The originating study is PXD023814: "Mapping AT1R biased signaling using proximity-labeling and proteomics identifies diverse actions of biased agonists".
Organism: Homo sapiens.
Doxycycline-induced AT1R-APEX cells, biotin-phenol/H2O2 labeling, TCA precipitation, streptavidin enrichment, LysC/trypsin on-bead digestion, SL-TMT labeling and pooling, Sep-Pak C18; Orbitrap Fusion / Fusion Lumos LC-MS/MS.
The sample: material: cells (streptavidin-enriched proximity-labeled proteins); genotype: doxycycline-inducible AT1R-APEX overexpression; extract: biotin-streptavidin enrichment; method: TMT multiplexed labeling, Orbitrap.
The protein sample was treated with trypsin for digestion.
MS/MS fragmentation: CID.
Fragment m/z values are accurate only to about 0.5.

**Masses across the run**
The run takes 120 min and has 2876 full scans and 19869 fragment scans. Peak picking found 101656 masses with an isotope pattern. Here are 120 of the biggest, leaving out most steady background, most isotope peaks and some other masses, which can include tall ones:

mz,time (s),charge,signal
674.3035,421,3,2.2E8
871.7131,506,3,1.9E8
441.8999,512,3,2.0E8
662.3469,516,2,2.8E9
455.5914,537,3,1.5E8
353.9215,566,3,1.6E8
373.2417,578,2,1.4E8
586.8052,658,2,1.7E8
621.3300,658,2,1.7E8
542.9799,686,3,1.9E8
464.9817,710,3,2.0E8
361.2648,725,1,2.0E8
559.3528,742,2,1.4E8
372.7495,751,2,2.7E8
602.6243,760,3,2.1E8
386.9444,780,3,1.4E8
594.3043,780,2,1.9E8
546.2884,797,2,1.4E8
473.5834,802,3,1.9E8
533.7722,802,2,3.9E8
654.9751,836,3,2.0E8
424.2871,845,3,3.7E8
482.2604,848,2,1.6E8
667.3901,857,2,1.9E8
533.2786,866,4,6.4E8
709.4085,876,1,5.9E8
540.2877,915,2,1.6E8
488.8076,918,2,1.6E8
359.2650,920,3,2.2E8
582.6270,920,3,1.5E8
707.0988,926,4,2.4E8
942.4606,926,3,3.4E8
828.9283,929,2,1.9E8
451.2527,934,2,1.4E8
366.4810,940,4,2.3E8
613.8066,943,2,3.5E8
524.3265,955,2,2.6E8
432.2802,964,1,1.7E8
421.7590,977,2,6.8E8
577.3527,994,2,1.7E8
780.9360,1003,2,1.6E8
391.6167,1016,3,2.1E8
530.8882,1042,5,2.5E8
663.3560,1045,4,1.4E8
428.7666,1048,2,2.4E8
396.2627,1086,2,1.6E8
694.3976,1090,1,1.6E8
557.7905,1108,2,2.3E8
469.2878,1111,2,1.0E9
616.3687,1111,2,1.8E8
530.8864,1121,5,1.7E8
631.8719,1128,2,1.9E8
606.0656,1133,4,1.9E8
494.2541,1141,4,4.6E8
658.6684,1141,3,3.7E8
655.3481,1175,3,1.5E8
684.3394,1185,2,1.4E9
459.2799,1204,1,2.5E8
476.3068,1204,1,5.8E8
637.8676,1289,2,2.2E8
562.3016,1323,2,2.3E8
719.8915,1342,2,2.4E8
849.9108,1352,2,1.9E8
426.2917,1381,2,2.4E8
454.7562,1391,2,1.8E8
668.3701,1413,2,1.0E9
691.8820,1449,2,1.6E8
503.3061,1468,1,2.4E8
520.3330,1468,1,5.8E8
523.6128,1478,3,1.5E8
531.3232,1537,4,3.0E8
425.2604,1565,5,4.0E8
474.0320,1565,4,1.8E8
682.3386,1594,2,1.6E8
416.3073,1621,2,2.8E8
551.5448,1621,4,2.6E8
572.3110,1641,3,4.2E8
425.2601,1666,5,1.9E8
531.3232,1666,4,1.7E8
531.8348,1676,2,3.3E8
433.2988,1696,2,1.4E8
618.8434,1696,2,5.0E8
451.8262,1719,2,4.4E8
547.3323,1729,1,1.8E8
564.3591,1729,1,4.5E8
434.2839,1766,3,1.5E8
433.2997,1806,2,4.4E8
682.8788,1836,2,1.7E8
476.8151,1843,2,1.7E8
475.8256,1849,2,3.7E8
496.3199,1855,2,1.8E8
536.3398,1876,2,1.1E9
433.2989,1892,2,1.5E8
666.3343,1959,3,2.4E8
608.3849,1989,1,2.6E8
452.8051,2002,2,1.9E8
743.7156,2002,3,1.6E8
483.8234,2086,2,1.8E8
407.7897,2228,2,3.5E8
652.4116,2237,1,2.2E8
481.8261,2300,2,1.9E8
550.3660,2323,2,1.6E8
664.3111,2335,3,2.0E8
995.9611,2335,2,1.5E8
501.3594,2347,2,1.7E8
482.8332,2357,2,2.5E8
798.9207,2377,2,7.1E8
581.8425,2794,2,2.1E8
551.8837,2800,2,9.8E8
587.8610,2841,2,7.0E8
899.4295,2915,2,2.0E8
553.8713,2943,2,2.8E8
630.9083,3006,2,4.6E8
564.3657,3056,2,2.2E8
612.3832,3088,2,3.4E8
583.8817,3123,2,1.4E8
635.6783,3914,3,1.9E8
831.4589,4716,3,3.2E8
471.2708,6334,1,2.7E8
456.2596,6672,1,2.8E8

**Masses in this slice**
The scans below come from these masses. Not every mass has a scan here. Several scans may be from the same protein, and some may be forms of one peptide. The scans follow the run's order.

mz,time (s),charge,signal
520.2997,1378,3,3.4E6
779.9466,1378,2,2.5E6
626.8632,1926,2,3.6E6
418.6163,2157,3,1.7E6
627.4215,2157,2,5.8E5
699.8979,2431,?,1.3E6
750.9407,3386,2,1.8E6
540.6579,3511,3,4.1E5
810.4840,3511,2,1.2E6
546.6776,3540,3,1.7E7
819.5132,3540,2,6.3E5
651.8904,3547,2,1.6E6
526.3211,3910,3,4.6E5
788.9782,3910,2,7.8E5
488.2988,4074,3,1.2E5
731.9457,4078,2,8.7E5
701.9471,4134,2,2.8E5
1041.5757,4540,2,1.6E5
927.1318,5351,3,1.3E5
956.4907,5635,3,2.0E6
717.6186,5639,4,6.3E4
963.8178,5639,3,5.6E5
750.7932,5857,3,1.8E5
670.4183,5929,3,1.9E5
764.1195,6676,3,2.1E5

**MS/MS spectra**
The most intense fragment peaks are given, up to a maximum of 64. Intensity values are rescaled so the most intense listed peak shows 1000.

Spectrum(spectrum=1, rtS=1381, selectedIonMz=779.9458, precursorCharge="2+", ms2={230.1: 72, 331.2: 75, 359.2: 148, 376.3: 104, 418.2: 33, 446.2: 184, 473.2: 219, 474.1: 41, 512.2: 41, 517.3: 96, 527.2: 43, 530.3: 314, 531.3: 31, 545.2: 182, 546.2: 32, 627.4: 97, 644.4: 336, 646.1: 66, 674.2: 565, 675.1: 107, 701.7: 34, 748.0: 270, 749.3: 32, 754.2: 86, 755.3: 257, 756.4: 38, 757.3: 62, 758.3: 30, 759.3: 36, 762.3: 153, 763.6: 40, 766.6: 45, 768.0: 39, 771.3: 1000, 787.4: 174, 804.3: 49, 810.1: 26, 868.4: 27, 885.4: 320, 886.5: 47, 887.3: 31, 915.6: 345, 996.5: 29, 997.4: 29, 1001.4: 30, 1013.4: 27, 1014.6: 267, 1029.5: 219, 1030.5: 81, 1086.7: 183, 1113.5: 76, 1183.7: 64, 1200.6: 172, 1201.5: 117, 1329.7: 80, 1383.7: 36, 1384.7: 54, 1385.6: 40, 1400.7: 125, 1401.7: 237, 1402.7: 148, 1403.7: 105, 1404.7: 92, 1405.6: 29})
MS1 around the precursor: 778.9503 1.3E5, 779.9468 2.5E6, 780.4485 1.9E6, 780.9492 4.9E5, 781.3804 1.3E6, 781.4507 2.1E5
Candidate sequences:
* [TMT6plex]-ESVELQNGPK[TMT6plex]	99%
Fragment ions: precursor-H2O^2 (771.3); b4 (674.2); b6 (915.6); y4 (644.4); y6 (885.4); y3 (530.3); y7 (1014.6); y5-NH3 (755.3); y2 (473.2); b7 (1029.5); b2 (446.2); b8 (1086.7); b3 (545.2); b5 (787.4); y9 (1200.6); b1 (359.2); y9 M+1 (1201.5); b4 M+1 (675.1); y1 (376.3); y4-NH3 (627.4); a3 (517.3); b7 M+1 (1030.5); y8 (1113.5); a1 (331.2); y6 M+1 (886.5); b3-H2O (527.2); y2 M+1 (474.1); y3-H2O (512.2); y5-NH3 M+1 (756.4); a5 (759.3); a2 (418.2); b3 M+1 (546.2); y3 M+1 (531.3); y7-NH3 (997.4); y7-H2O (996.5); y6-NH3 (868.4)

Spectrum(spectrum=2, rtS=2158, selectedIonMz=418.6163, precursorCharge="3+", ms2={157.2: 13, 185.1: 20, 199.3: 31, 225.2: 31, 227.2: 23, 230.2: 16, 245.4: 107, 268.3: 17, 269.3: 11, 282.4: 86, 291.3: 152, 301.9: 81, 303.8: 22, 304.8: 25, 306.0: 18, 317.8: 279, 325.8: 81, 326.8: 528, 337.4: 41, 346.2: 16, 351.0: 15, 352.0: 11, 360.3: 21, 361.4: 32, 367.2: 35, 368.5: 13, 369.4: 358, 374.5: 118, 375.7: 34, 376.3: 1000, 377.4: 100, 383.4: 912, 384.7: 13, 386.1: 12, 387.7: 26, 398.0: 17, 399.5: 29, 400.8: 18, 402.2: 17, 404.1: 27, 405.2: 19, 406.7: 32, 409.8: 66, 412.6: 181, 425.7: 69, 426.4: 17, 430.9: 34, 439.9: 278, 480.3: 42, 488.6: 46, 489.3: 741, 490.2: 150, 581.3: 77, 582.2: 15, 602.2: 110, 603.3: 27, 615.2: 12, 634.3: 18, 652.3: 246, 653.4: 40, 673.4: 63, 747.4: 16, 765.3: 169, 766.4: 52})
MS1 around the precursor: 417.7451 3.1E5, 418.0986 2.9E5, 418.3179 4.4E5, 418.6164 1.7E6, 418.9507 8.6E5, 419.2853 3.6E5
Candidate sequences:
* [TMT6plex]-HLTALIK[TMT6plex]	99%
Fragment ions: y1 (376.3); b5^2 (383.4); y2 (489.3); b4^2 (326.8); b4-H2O^2 (317.8); b6^2 (439.9); b4 (652.3); precursor-H2O^3 (412.6); b5 (765.3); b3^2 (291.3); y2 M+1 (490.2); y3 (602.2); y2^2 (245.4); y1 M+1 (377.4); y3^2 (301.9); b3 (581.3); y4 (673.4); b5 M+1 (766.4); b2 (480.3); b4 M+1 (653.4); b1 (367.2); y3 M+1 (603.3); y5^2 (387.7); b3 M+1 (582.2)

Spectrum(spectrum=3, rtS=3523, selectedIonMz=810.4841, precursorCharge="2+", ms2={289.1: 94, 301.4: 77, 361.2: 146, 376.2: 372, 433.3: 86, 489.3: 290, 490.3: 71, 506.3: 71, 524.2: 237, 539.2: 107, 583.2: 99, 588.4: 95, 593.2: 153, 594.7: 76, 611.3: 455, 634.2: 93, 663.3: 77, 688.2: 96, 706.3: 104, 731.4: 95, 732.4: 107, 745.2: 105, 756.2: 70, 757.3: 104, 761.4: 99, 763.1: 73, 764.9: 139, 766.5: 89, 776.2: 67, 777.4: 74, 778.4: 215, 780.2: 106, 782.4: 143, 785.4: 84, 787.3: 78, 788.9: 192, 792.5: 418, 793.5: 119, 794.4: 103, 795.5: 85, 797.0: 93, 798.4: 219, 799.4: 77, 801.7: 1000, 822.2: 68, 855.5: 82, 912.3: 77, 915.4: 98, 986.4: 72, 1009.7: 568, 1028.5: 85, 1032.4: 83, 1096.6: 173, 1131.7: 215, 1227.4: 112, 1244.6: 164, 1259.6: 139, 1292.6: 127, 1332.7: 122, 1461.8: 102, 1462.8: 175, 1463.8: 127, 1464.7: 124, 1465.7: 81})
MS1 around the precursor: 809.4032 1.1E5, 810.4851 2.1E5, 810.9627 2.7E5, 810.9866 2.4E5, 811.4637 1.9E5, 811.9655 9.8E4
Candidate sequences:
* [TMT6plex]-MYSPGGPLVLK[TMT6plex]	99%
Fragment ions: precursor-H2O^2 (801.7); y8 (1009.7); b3 (611.3); y1 (376.2); y2 (489.3); b2 (524.2); y5 (798.4); y9 (1096.6); b10 (1244.6); b3-H2O (593.2); b1 (361.2); y10 (1259.6); a3 (583.2); y3 (588.4); b8 (1032.4); y6 (855.5); y5 M+1 (799.4); y2 M+1 (490.3); b2-H2O (506.3); b6 (822.2)

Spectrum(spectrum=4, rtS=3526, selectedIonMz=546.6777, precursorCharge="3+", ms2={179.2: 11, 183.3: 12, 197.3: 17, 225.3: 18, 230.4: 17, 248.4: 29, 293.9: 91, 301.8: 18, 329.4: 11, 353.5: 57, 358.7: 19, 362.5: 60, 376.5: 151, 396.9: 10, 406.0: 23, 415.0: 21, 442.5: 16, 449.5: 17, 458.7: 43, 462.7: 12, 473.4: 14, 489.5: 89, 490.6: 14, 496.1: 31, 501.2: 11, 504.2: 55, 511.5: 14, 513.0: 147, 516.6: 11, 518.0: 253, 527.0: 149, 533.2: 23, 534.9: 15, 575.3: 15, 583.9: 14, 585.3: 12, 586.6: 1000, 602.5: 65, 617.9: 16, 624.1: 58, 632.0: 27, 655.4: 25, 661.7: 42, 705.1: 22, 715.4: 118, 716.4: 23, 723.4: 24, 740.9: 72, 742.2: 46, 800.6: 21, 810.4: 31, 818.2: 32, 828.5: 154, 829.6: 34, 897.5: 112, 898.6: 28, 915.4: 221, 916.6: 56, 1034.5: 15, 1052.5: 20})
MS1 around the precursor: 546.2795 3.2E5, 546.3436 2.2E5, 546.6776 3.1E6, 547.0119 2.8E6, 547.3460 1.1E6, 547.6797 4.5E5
Candidate sequences:
* [TMT6plex]-VIC[Carbamidomethyl]ILSHPIK[TMT6plex]	99%
Fragment ions: y3 (586.6); b7-H2O^2 (518.0); b6 (915.4); b5 (828.5); y1 (376.5); b7^2 (527.0); b4 (715.4); b6-H2O (897.5); y3^2 (293.9); y2 (489.5); b3 (602.5); y4^2 (362.5); b6 M+1 (916.6); b5 M+1 (829.6); b6-H2O M+1 (898.6); b9^2 (632.0); y9^2 (655.4); y4 (723.4); b4 M+1 (716.4); b5^2 (415.0); b7 (1052.5); y2 M+1 (490.6)

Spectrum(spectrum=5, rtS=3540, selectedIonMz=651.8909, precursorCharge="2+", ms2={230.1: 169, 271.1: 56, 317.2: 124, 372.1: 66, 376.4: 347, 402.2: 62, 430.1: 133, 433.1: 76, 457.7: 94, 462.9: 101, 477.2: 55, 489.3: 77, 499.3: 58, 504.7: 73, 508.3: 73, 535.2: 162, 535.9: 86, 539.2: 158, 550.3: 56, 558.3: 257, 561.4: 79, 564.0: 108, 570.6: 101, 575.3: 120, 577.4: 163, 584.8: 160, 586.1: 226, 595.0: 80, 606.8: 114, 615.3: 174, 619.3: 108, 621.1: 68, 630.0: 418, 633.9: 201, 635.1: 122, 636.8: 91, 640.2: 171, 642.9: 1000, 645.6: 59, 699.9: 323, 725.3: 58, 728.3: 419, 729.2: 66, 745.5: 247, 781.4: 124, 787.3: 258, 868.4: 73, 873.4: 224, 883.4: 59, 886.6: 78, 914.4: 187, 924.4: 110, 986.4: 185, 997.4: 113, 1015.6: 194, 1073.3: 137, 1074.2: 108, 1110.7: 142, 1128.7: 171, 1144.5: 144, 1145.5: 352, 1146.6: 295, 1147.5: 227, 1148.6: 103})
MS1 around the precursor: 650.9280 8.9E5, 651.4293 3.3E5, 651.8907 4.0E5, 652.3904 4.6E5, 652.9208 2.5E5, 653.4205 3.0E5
Candidate sequences:
* [TMT6plex]-SLQGLWTIR	99%
Fragment ions: precursor-H2O^2 (642.9); b5 (728.3); b3 (558.3); y6 (745.5); y7 (873.4); b7 (1015.6); b6 (914.4); y8 (986.4); b4 (615.3); b8 (1128.7); b8-H2O (1110.7); b2 (430.1); b1 (317.2); y4 (575.3); b7-H2O (997.4); y3-NH3 (372.1); b5 M+1 (729.2); a2 (402.2); y2-NH3 (271.1)

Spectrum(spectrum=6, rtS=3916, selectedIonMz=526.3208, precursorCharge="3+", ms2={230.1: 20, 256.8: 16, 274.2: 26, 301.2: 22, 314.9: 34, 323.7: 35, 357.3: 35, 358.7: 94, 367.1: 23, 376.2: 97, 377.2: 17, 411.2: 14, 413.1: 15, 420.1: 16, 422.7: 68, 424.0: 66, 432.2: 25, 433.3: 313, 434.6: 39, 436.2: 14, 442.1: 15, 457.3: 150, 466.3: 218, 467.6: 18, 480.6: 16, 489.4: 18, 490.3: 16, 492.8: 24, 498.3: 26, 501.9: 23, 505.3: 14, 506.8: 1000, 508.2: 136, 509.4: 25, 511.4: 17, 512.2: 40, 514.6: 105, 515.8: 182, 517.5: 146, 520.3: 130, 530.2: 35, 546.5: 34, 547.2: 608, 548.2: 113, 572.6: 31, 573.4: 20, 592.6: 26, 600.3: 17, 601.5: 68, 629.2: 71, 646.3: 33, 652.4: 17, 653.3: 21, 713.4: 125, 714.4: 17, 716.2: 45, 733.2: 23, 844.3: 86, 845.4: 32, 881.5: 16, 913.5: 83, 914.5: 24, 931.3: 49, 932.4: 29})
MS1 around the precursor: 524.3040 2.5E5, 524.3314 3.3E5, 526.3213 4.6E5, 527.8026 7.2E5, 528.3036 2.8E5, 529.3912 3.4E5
Candidate sequences:
* [TMT6plex]-ILSGIMSVNGK[TMT6plex]	99%
Fragment ions: b8-H2O^2 (506.8); y3 (547.2); y2 (433.3); b7^2 (466.3); b8^2 (515.8); b7-H2O^2 (457.3); y8^2 (517.5); precursor-H2O^3 (520.3); b5 (713.4); y3 M+1 (548.2); y1 (376.2); b6 (844.3); b7-H2O (913.5); b6^2 (422.7); b10^2 (601.5); b5^2 (357.3); y4^2 (323.7); y4 (646.3); b6 M+1 (845.4); y3^2 (274.2); b7-H2O M+1 (914.5); y5^2 (367.1); b5 M+1 (714.4); y1 M+1 (377.2)

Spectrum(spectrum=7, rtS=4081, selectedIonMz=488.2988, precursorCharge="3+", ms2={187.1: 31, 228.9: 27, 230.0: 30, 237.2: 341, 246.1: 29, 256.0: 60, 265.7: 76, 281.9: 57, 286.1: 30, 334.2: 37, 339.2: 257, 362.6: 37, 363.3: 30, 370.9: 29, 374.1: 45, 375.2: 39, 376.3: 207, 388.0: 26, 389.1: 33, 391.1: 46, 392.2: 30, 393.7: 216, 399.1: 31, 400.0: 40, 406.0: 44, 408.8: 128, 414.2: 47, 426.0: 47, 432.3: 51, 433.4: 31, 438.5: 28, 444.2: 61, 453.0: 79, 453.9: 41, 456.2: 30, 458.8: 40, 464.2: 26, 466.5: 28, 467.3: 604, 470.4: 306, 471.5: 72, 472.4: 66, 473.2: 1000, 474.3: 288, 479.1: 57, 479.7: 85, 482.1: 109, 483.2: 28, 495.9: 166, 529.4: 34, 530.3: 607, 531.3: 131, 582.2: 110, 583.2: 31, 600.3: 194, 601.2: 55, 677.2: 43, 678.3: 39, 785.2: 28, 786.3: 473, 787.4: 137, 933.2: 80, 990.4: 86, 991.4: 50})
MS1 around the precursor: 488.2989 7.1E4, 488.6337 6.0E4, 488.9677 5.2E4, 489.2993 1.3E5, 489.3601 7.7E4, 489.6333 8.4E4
Candidate sequences:
* [TMT6plex]-IASVWFGPK[TMT6plex]	99%
Fragment ions: y2 (473.2); y3 (530.3); b6^2 (467.3); b5 (786.3); y2^2 (237.2); y2 M+1 (474.3); y4^2 (339.2); b5^2 (393.7); y1 (376.3); b4 (600.3); b7^2 (495.9); b5 M+1 (787.4); y3 M+1 (531.3); b4-H2O (582.2); b7 (990.4); b4 M+1 (601.2); y5^2 (432.3); b7 M+1 (991.4); b2 (414.2); y4 (677.2); b4-H2O M+1 (583.2); y2-NH3 (456.2)

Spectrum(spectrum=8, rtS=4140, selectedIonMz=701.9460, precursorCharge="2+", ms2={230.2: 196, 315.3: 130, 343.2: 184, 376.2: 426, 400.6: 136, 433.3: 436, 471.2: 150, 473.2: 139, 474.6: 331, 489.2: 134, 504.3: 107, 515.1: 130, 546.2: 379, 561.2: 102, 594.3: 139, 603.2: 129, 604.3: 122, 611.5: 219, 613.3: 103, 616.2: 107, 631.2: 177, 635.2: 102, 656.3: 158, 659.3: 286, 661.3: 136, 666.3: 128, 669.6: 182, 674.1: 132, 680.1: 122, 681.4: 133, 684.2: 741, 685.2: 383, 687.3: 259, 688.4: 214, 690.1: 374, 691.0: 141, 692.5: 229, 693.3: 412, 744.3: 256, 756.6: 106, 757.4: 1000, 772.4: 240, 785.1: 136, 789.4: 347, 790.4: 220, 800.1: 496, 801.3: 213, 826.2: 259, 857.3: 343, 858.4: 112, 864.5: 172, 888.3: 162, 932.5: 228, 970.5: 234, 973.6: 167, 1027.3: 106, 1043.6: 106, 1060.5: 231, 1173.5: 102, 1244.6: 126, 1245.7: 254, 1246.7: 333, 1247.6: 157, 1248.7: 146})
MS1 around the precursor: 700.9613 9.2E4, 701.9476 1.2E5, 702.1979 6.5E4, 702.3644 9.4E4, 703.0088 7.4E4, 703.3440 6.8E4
Candidate sequences:
* [TMT6plex]-LQC[Carbamidomethyl]LLLGK[TMT6plex]	99%
Fragment ions: y2 (433.3); y1 (376.2); y3 (546.2); b5 (857.3); y4 (659.3); b4 (744.3); y5 (772.4); b6 (970.5); y7 (1060.5); y6 (932.5); b1 (343.2); b3 (631.2); b2 (471.2); a3 (603.2); b5 M+1 (858.4); b3-H2O (613.3)

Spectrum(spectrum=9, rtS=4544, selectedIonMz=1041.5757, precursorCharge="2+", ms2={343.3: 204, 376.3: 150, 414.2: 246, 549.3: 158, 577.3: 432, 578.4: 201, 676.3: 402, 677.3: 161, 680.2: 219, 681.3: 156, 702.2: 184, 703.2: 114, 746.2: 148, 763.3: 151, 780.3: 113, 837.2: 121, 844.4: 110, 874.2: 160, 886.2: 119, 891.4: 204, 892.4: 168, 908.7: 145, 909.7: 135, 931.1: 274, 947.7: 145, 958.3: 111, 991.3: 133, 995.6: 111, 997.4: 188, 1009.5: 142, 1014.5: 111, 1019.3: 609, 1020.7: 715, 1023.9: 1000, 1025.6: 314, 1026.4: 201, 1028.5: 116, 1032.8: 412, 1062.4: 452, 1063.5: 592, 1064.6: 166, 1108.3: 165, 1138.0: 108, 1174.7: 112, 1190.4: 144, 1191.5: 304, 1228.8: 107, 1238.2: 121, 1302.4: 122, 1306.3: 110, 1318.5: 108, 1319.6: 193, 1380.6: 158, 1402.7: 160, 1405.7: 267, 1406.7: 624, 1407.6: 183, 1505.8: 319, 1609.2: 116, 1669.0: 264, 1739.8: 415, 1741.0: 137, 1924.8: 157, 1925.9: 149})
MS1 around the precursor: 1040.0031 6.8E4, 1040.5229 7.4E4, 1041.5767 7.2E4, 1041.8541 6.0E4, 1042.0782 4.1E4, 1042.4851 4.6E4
Candidate sequences:
* [TMT6plex]-IAYVSQQ[Deamidated]PWVFSGTLR	70%
* [TMT6plex]-IAYVSQ[Deamidated]QPWVFSGTLR	20%
Fragment ions, taking the likeliest candidate: b7 (1020.7); y12 (1406.7); y9 (1062.4); b3 (577.3); y15 (1739.8); precursor-H2O^2 (1032.8); b4 (676.3); y13 (1505.8); y10 (1191.5); y14 (1669.0); b2 (414.2); y6 (680.2); b1 (343.3); b6 (891.4); b3 M+1 (578.4); y11 (1319.6); y12 M+1 (1407.6); b4 M+1 (677.3); b10 (1402.7); b6-NH3 (874.2); a3 (549.3); b5 (763.3); y15 M+1 (1741.0)

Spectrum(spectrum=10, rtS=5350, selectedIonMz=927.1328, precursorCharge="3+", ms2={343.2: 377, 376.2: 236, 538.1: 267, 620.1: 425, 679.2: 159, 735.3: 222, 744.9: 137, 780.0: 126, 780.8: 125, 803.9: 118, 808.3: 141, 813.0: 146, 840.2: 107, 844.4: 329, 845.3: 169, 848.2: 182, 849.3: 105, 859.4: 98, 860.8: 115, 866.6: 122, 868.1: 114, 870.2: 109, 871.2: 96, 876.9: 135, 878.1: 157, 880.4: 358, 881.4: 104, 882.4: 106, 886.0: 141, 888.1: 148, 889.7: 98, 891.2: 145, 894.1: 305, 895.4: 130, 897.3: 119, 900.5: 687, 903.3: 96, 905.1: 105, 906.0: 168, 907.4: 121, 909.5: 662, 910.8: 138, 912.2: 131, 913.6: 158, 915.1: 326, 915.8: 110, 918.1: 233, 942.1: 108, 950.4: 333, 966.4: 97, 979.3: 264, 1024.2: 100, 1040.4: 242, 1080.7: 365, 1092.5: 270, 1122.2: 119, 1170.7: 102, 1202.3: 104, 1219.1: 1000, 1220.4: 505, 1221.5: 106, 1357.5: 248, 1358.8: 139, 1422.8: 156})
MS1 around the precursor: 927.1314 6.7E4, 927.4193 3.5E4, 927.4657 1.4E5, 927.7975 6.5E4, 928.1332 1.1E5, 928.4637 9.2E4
Candidate sequences:
* [TMT6plex]-LPPPMDC[Carbamidomethyl]PTALHQLMLDC[Carbamidomethyl]WVR	99%
Fragment ions: y20^2 (1219.1); b14^2 (900.5); y9 (1220.4); y4 (620.1); b1 (343.2); b17^2 (1080.7); b6 (880.4); y15^2 (950.4); b13^2 (844.4); y8 (1092.5); y7 (979.3); y10 (1357.5); b7 (1040.4); y5 (735.3); y6 (848.2); y10^2 (679.2); b11 (1422.8); y13-H2O^2 or y20^3 (813.0); y18^2 (1122.2); y14^2 (870.2); y9 M+1 (1221.5); y6 M+1 (849.3); b6 M+1 (881.4); y19^2 (1170.7); b15^2 (966.4)

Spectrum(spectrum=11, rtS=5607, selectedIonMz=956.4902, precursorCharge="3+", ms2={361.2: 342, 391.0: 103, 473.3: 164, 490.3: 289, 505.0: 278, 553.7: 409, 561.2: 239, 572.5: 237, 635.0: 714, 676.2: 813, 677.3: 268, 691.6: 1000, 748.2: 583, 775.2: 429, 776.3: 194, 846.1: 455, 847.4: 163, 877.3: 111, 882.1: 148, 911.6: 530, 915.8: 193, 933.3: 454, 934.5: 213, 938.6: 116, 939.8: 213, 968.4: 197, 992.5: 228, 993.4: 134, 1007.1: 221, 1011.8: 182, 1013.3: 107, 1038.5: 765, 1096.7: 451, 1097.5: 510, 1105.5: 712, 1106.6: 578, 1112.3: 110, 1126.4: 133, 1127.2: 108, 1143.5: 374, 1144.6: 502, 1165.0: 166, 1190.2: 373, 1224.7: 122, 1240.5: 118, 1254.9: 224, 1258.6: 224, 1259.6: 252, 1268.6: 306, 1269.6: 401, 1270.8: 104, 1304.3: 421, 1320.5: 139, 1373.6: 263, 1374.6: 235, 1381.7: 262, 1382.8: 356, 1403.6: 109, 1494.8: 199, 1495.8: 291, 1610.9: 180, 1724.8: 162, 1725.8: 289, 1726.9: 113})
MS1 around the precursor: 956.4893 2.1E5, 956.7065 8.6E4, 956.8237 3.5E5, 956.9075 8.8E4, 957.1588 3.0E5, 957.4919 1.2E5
Candidate sequences:
* [TMT6plex]-AVYQDADIYLLDDPLSAVDAEVSR	99%
Fragment ions: y6 (676.2); b8 (1105.5); b8 M+1 (1106.6); b14^2 (911.6); y8 (846.1); y9 (933.3); b18^2 (1096.7); y7 (775.2); y11 (1143.5); y3 (361.2); b9 (1268.6); y4 (490.3); y6 M+1 (677.3); y13 (1373.6); b10 (1381.7); y5 (561.2); y11^2 (572.5); y13 M+1 (1374.6); b7 (992.5); y12 (1258.6); y9 M+1 (934.5); b11 (1494.8); b15^2 (968.4); y7 M+1 (776.3); b16^2 (1011.8); b13 (1724.8); y16^2 (882.1); b7 M+1 (993.4); a9 or y12-H2O (1240.5); y17^2 (938.6); b6 (877.3)

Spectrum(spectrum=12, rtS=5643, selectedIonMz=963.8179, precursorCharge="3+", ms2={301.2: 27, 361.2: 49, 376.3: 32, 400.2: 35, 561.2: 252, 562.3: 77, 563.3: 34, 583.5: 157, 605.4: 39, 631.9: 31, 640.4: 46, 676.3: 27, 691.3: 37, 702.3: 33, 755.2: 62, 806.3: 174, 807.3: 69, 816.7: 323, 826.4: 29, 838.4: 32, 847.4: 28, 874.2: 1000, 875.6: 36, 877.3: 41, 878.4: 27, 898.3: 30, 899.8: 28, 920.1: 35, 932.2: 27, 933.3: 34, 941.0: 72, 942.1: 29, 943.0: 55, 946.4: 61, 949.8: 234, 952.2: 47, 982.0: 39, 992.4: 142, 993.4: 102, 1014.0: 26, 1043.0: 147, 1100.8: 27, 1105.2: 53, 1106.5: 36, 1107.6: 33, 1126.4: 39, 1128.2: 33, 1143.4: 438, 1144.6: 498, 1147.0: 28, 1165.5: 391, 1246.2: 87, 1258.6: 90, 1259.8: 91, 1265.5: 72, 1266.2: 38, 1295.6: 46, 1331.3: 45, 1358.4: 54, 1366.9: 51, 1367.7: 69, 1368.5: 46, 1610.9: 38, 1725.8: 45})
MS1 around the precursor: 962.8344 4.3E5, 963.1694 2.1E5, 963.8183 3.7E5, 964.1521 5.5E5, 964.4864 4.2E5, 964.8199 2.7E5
Compared with scan 11, this peptide measures about 21.98 Da heavier. Recurring here: that scan's b6, b7, y3, y5, y6, y9, y11 and y12. Moved by the same mass, divided by the ion's charge: scan 11's y17^2 to 949.8.
Candidate sequences:
* [TMT6plex]-AVYQDADIYLLDDPLSAVDAEVSR with a sodium ion in place of a proton (+21.982 Da); the site is not settled	90%
Fragment ions: b13^2 (874.2); y11 (1143.4); b19^2 (1165.5); b12^2 (816.7); y5 (561.2); y17^2 (949.8); b5 (806.3); b7 (992.4); b7 M+1 (993.4); y12 (1258.6); y5 M+1 (562.3); y3 (361.2); b6 (877.3); y11-NH3 (1126.4); b4 (691.3); b2 (400.2); y9 (933.3); y6 (676.3); b1 (301.2); b6 M+1 (878.4)

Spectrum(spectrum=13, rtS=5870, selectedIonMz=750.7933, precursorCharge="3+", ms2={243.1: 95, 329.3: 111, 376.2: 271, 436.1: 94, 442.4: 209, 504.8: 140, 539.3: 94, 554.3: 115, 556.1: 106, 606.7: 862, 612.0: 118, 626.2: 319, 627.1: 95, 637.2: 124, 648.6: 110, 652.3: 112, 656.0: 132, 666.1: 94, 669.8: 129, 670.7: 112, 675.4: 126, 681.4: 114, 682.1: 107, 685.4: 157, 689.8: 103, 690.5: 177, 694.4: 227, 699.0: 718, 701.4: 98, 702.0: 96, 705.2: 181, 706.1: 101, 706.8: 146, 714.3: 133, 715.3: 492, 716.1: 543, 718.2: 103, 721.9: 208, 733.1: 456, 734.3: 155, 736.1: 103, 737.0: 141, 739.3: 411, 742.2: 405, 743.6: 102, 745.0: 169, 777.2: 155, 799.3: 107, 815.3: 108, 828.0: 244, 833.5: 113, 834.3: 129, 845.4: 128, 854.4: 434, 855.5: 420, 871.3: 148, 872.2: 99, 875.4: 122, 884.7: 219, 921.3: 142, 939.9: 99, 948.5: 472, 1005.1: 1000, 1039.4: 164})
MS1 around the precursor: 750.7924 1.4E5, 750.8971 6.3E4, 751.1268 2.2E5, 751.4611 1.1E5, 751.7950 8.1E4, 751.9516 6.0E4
Candidate sequences:
* [TMT6plex]-VLALLDK[TMT6plex]PPFLTQLHS	99%
Fragment ions: b14^2 (1005.1); b7^2 (606.7); y10^2 (699.0); b13^2 (948.5); b6 (854.4); b5 (739.3); b4 (626.2); y9 (1039.4); b10^2 (777.2); y7 (845.4); b11^2 (833.5); b4 M+1 (627.1)

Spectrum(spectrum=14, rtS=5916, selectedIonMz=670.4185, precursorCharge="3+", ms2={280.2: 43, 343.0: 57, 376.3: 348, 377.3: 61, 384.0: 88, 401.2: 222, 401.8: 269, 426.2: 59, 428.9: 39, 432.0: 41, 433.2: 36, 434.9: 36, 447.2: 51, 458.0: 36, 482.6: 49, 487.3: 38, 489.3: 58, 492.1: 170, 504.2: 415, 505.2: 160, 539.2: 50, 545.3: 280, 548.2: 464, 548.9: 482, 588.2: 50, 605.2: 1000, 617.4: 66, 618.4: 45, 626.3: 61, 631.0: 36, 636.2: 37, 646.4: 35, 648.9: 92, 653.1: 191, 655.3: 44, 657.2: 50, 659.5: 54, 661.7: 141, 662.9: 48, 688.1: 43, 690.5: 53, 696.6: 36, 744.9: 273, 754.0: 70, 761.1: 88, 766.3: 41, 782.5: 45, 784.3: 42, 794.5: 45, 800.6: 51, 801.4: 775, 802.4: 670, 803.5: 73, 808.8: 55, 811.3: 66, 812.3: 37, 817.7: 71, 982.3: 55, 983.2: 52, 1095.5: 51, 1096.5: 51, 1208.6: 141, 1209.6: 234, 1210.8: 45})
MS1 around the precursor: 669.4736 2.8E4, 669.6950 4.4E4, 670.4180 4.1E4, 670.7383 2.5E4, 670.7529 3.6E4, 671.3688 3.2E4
Candidate sequences:
* [TMT6plex]-IPQVVTDLLPSLQK[TMT6plex]	99%
Fragment ions: b9^2 (605.2); y5 (801.4); b8^2 (548.2); y2 (504.2); y1 (376.3); b12-H2O^2 or b12-NH3^2 (744.9); y5^2 (401.2); b10^2 (653.1); b7^2 (492.1); y2 M+1 (505.2); b9 (1208.6); b5^2 (384.0); y3 (617.4); y1 M+1 (377.3); b1 (343.0); b8 (1095.5); b5 (766.3)

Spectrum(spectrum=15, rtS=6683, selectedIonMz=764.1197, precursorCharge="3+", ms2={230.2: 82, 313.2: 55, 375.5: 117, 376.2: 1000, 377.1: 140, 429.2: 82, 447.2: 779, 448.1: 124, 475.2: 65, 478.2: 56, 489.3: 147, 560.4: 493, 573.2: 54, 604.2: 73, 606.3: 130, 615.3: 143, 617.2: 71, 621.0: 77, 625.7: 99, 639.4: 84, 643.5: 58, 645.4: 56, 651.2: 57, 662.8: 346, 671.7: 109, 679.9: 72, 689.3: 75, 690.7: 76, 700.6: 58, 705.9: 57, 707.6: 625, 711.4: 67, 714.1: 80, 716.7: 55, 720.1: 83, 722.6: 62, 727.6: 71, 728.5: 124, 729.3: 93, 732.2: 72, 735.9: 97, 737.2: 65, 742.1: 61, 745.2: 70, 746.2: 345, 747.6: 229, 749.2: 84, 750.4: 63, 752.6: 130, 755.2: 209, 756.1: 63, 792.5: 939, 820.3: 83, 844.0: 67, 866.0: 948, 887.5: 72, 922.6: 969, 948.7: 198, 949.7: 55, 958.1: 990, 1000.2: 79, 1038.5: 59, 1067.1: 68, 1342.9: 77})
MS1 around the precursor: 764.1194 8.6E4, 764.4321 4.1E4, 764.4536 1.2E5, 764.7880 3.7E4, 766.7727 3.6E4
Candidate sequences:
* [TMT6plex]-EQLSEALQTIQLFLAK[TMT6plex]	99%
Fragment ions: y1 (376.2); b15^2 (958.1); b14^2 (922.6); b13^2 (866.0); b12^2 (792.5); y2 (447.2); y4 (707.6); y3 (560.4); b10-H2O^2 (662.8); y6 (948.7); b9^2 (615.3); y1 M+1 (377.1); b9-H2O^2 (606.3); y2 M+1 (448.1); b10^2 (671.7); b11^2 (735.9); y5 (820.3); y2-H2O (429.2); b10 (1342.9); b6 (887.5); y6 M+1 (949.7)

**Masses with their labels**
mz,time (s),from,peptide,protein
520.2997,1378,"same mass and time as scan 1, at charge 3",[TMT6plex]-ESVELQNGPK[TMT6plex],FLVCR1
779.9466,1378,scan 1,[TMT6plex]-ESVELQNGPK[TMT6plex],FLVCR1
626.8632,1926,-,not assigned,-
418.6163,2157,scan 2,[TMT6plex]-HLTALIK[TMT6plex],ABCC4
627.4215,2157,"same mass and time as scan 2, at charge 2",[TMT6plex]-HLTALIK[TMT6plex],ABCC4
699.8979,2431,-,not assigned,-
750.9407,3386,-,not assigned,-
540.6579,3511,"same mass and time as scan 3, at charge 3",[TMT6plex]-MYSPGGPLVLK[TMT6plex],ABCC4
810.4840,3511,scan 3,[TMT6plex]-MYSPGGPLVLK[TMT6plex],ABCC4
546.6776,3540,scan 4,[TMT6plex]-VIC[Carbamidomethyl]ILSHPIK[TMT6plex],GDI2
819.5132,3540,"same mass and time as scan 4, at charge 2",[TMT6plex]-VIC[Carbamidomethyl]ILSHPIK[TMT6plex],GDI2
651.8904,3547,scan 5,[TMT6plex]-SLQGLWTIR,ABCC4
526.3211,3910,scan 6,[TMT6plex]-ILSGIMSVNGK[TMT6plex],GDI2 (or a close relative)
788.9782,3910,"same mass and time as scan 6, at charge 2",[TMT6plex]-ILSGIMSVNGK[TMT6plex],GDI2 (or a close relative)
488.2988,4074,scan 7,[TMT6plex]-IASVWFGPK[TMT6plex],FLVCR1
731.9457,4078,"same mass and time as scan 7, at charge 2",[TMT6plex]-IASVWFGPK[TMT6plex],FLVCR1
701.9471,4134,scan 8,[TMT6plex]-LQC[Carbamidomethyl]LLLGK[TMT6plex],LRRC8B
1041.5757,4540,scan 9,[TMT6plex]-IAYVSQQ[Deamidated]PWVFSGTLR (uncertain),ABCC4
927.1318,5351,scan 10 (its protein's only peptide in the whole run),[TMT6plex]-LPPPMDC[Carbamidomethyl]PTALHQLMLDC[Carbamidomethyl]WVR,EPHB3 (rests on one peptide)
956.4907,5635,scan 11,[TMT6plex]-AVYQDADIYLLDDPLSAVDAEVSR,ABCC4
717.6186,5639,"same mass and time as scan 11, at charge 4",[TMT6plex]-AVYQDADIYLLDDPLSAVDAEVSR,ABCC4
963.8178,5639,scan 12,[TMT6plex]-AVYQDADIYLLDDPLSAVDAEVSR with a sodium ion in place of a proton (+21.982 Da); the site is not settled,ABCC4
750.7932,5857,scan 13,[TMT6plex]-VLALLDK[TMT6plex]PPFLTQLHS,PRKCA
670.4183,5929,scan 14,[TMT6plex]-IPQVVTDLLPSLQK[TMT6plex],LRRC8B
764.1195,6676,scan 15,[TMT6plex]-EQLSEALQTIQLFLAK[TMT6plex],DST

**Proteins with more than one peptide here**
- Scans 1 and 7: 2 peptides of Choline/ethanolamine transporter FLVCR1 (FLVCR1, Q9Y5Y0). These scans cover residues 34-43 and 224-232 of its 555 residues.
- Scans 2, 3, 5, 9, 11 and 12: 5 peptides of ATP-binding cassette sub-family C member 4 (ABCC4, O15439). These scans cover residues 475-490, 548-571, 907-915 and 1049-1066 of its 1325 residues.
- Scans 4 and 6: 2 peptides of Rab GDP dissociation inhibitor beta (GDI2, P50395). These scans cover residues 18-28 and 300-309 of its 445 residues. 1 of the peptides could also come from a close relative.
- Scans 8 and 14: 2 peptides of Volume-regulated anion channel subunit LRRC8B (LRRC8B, Q6P9F7). These scans cover residues 552-565 and 727-734 of its 803 residues.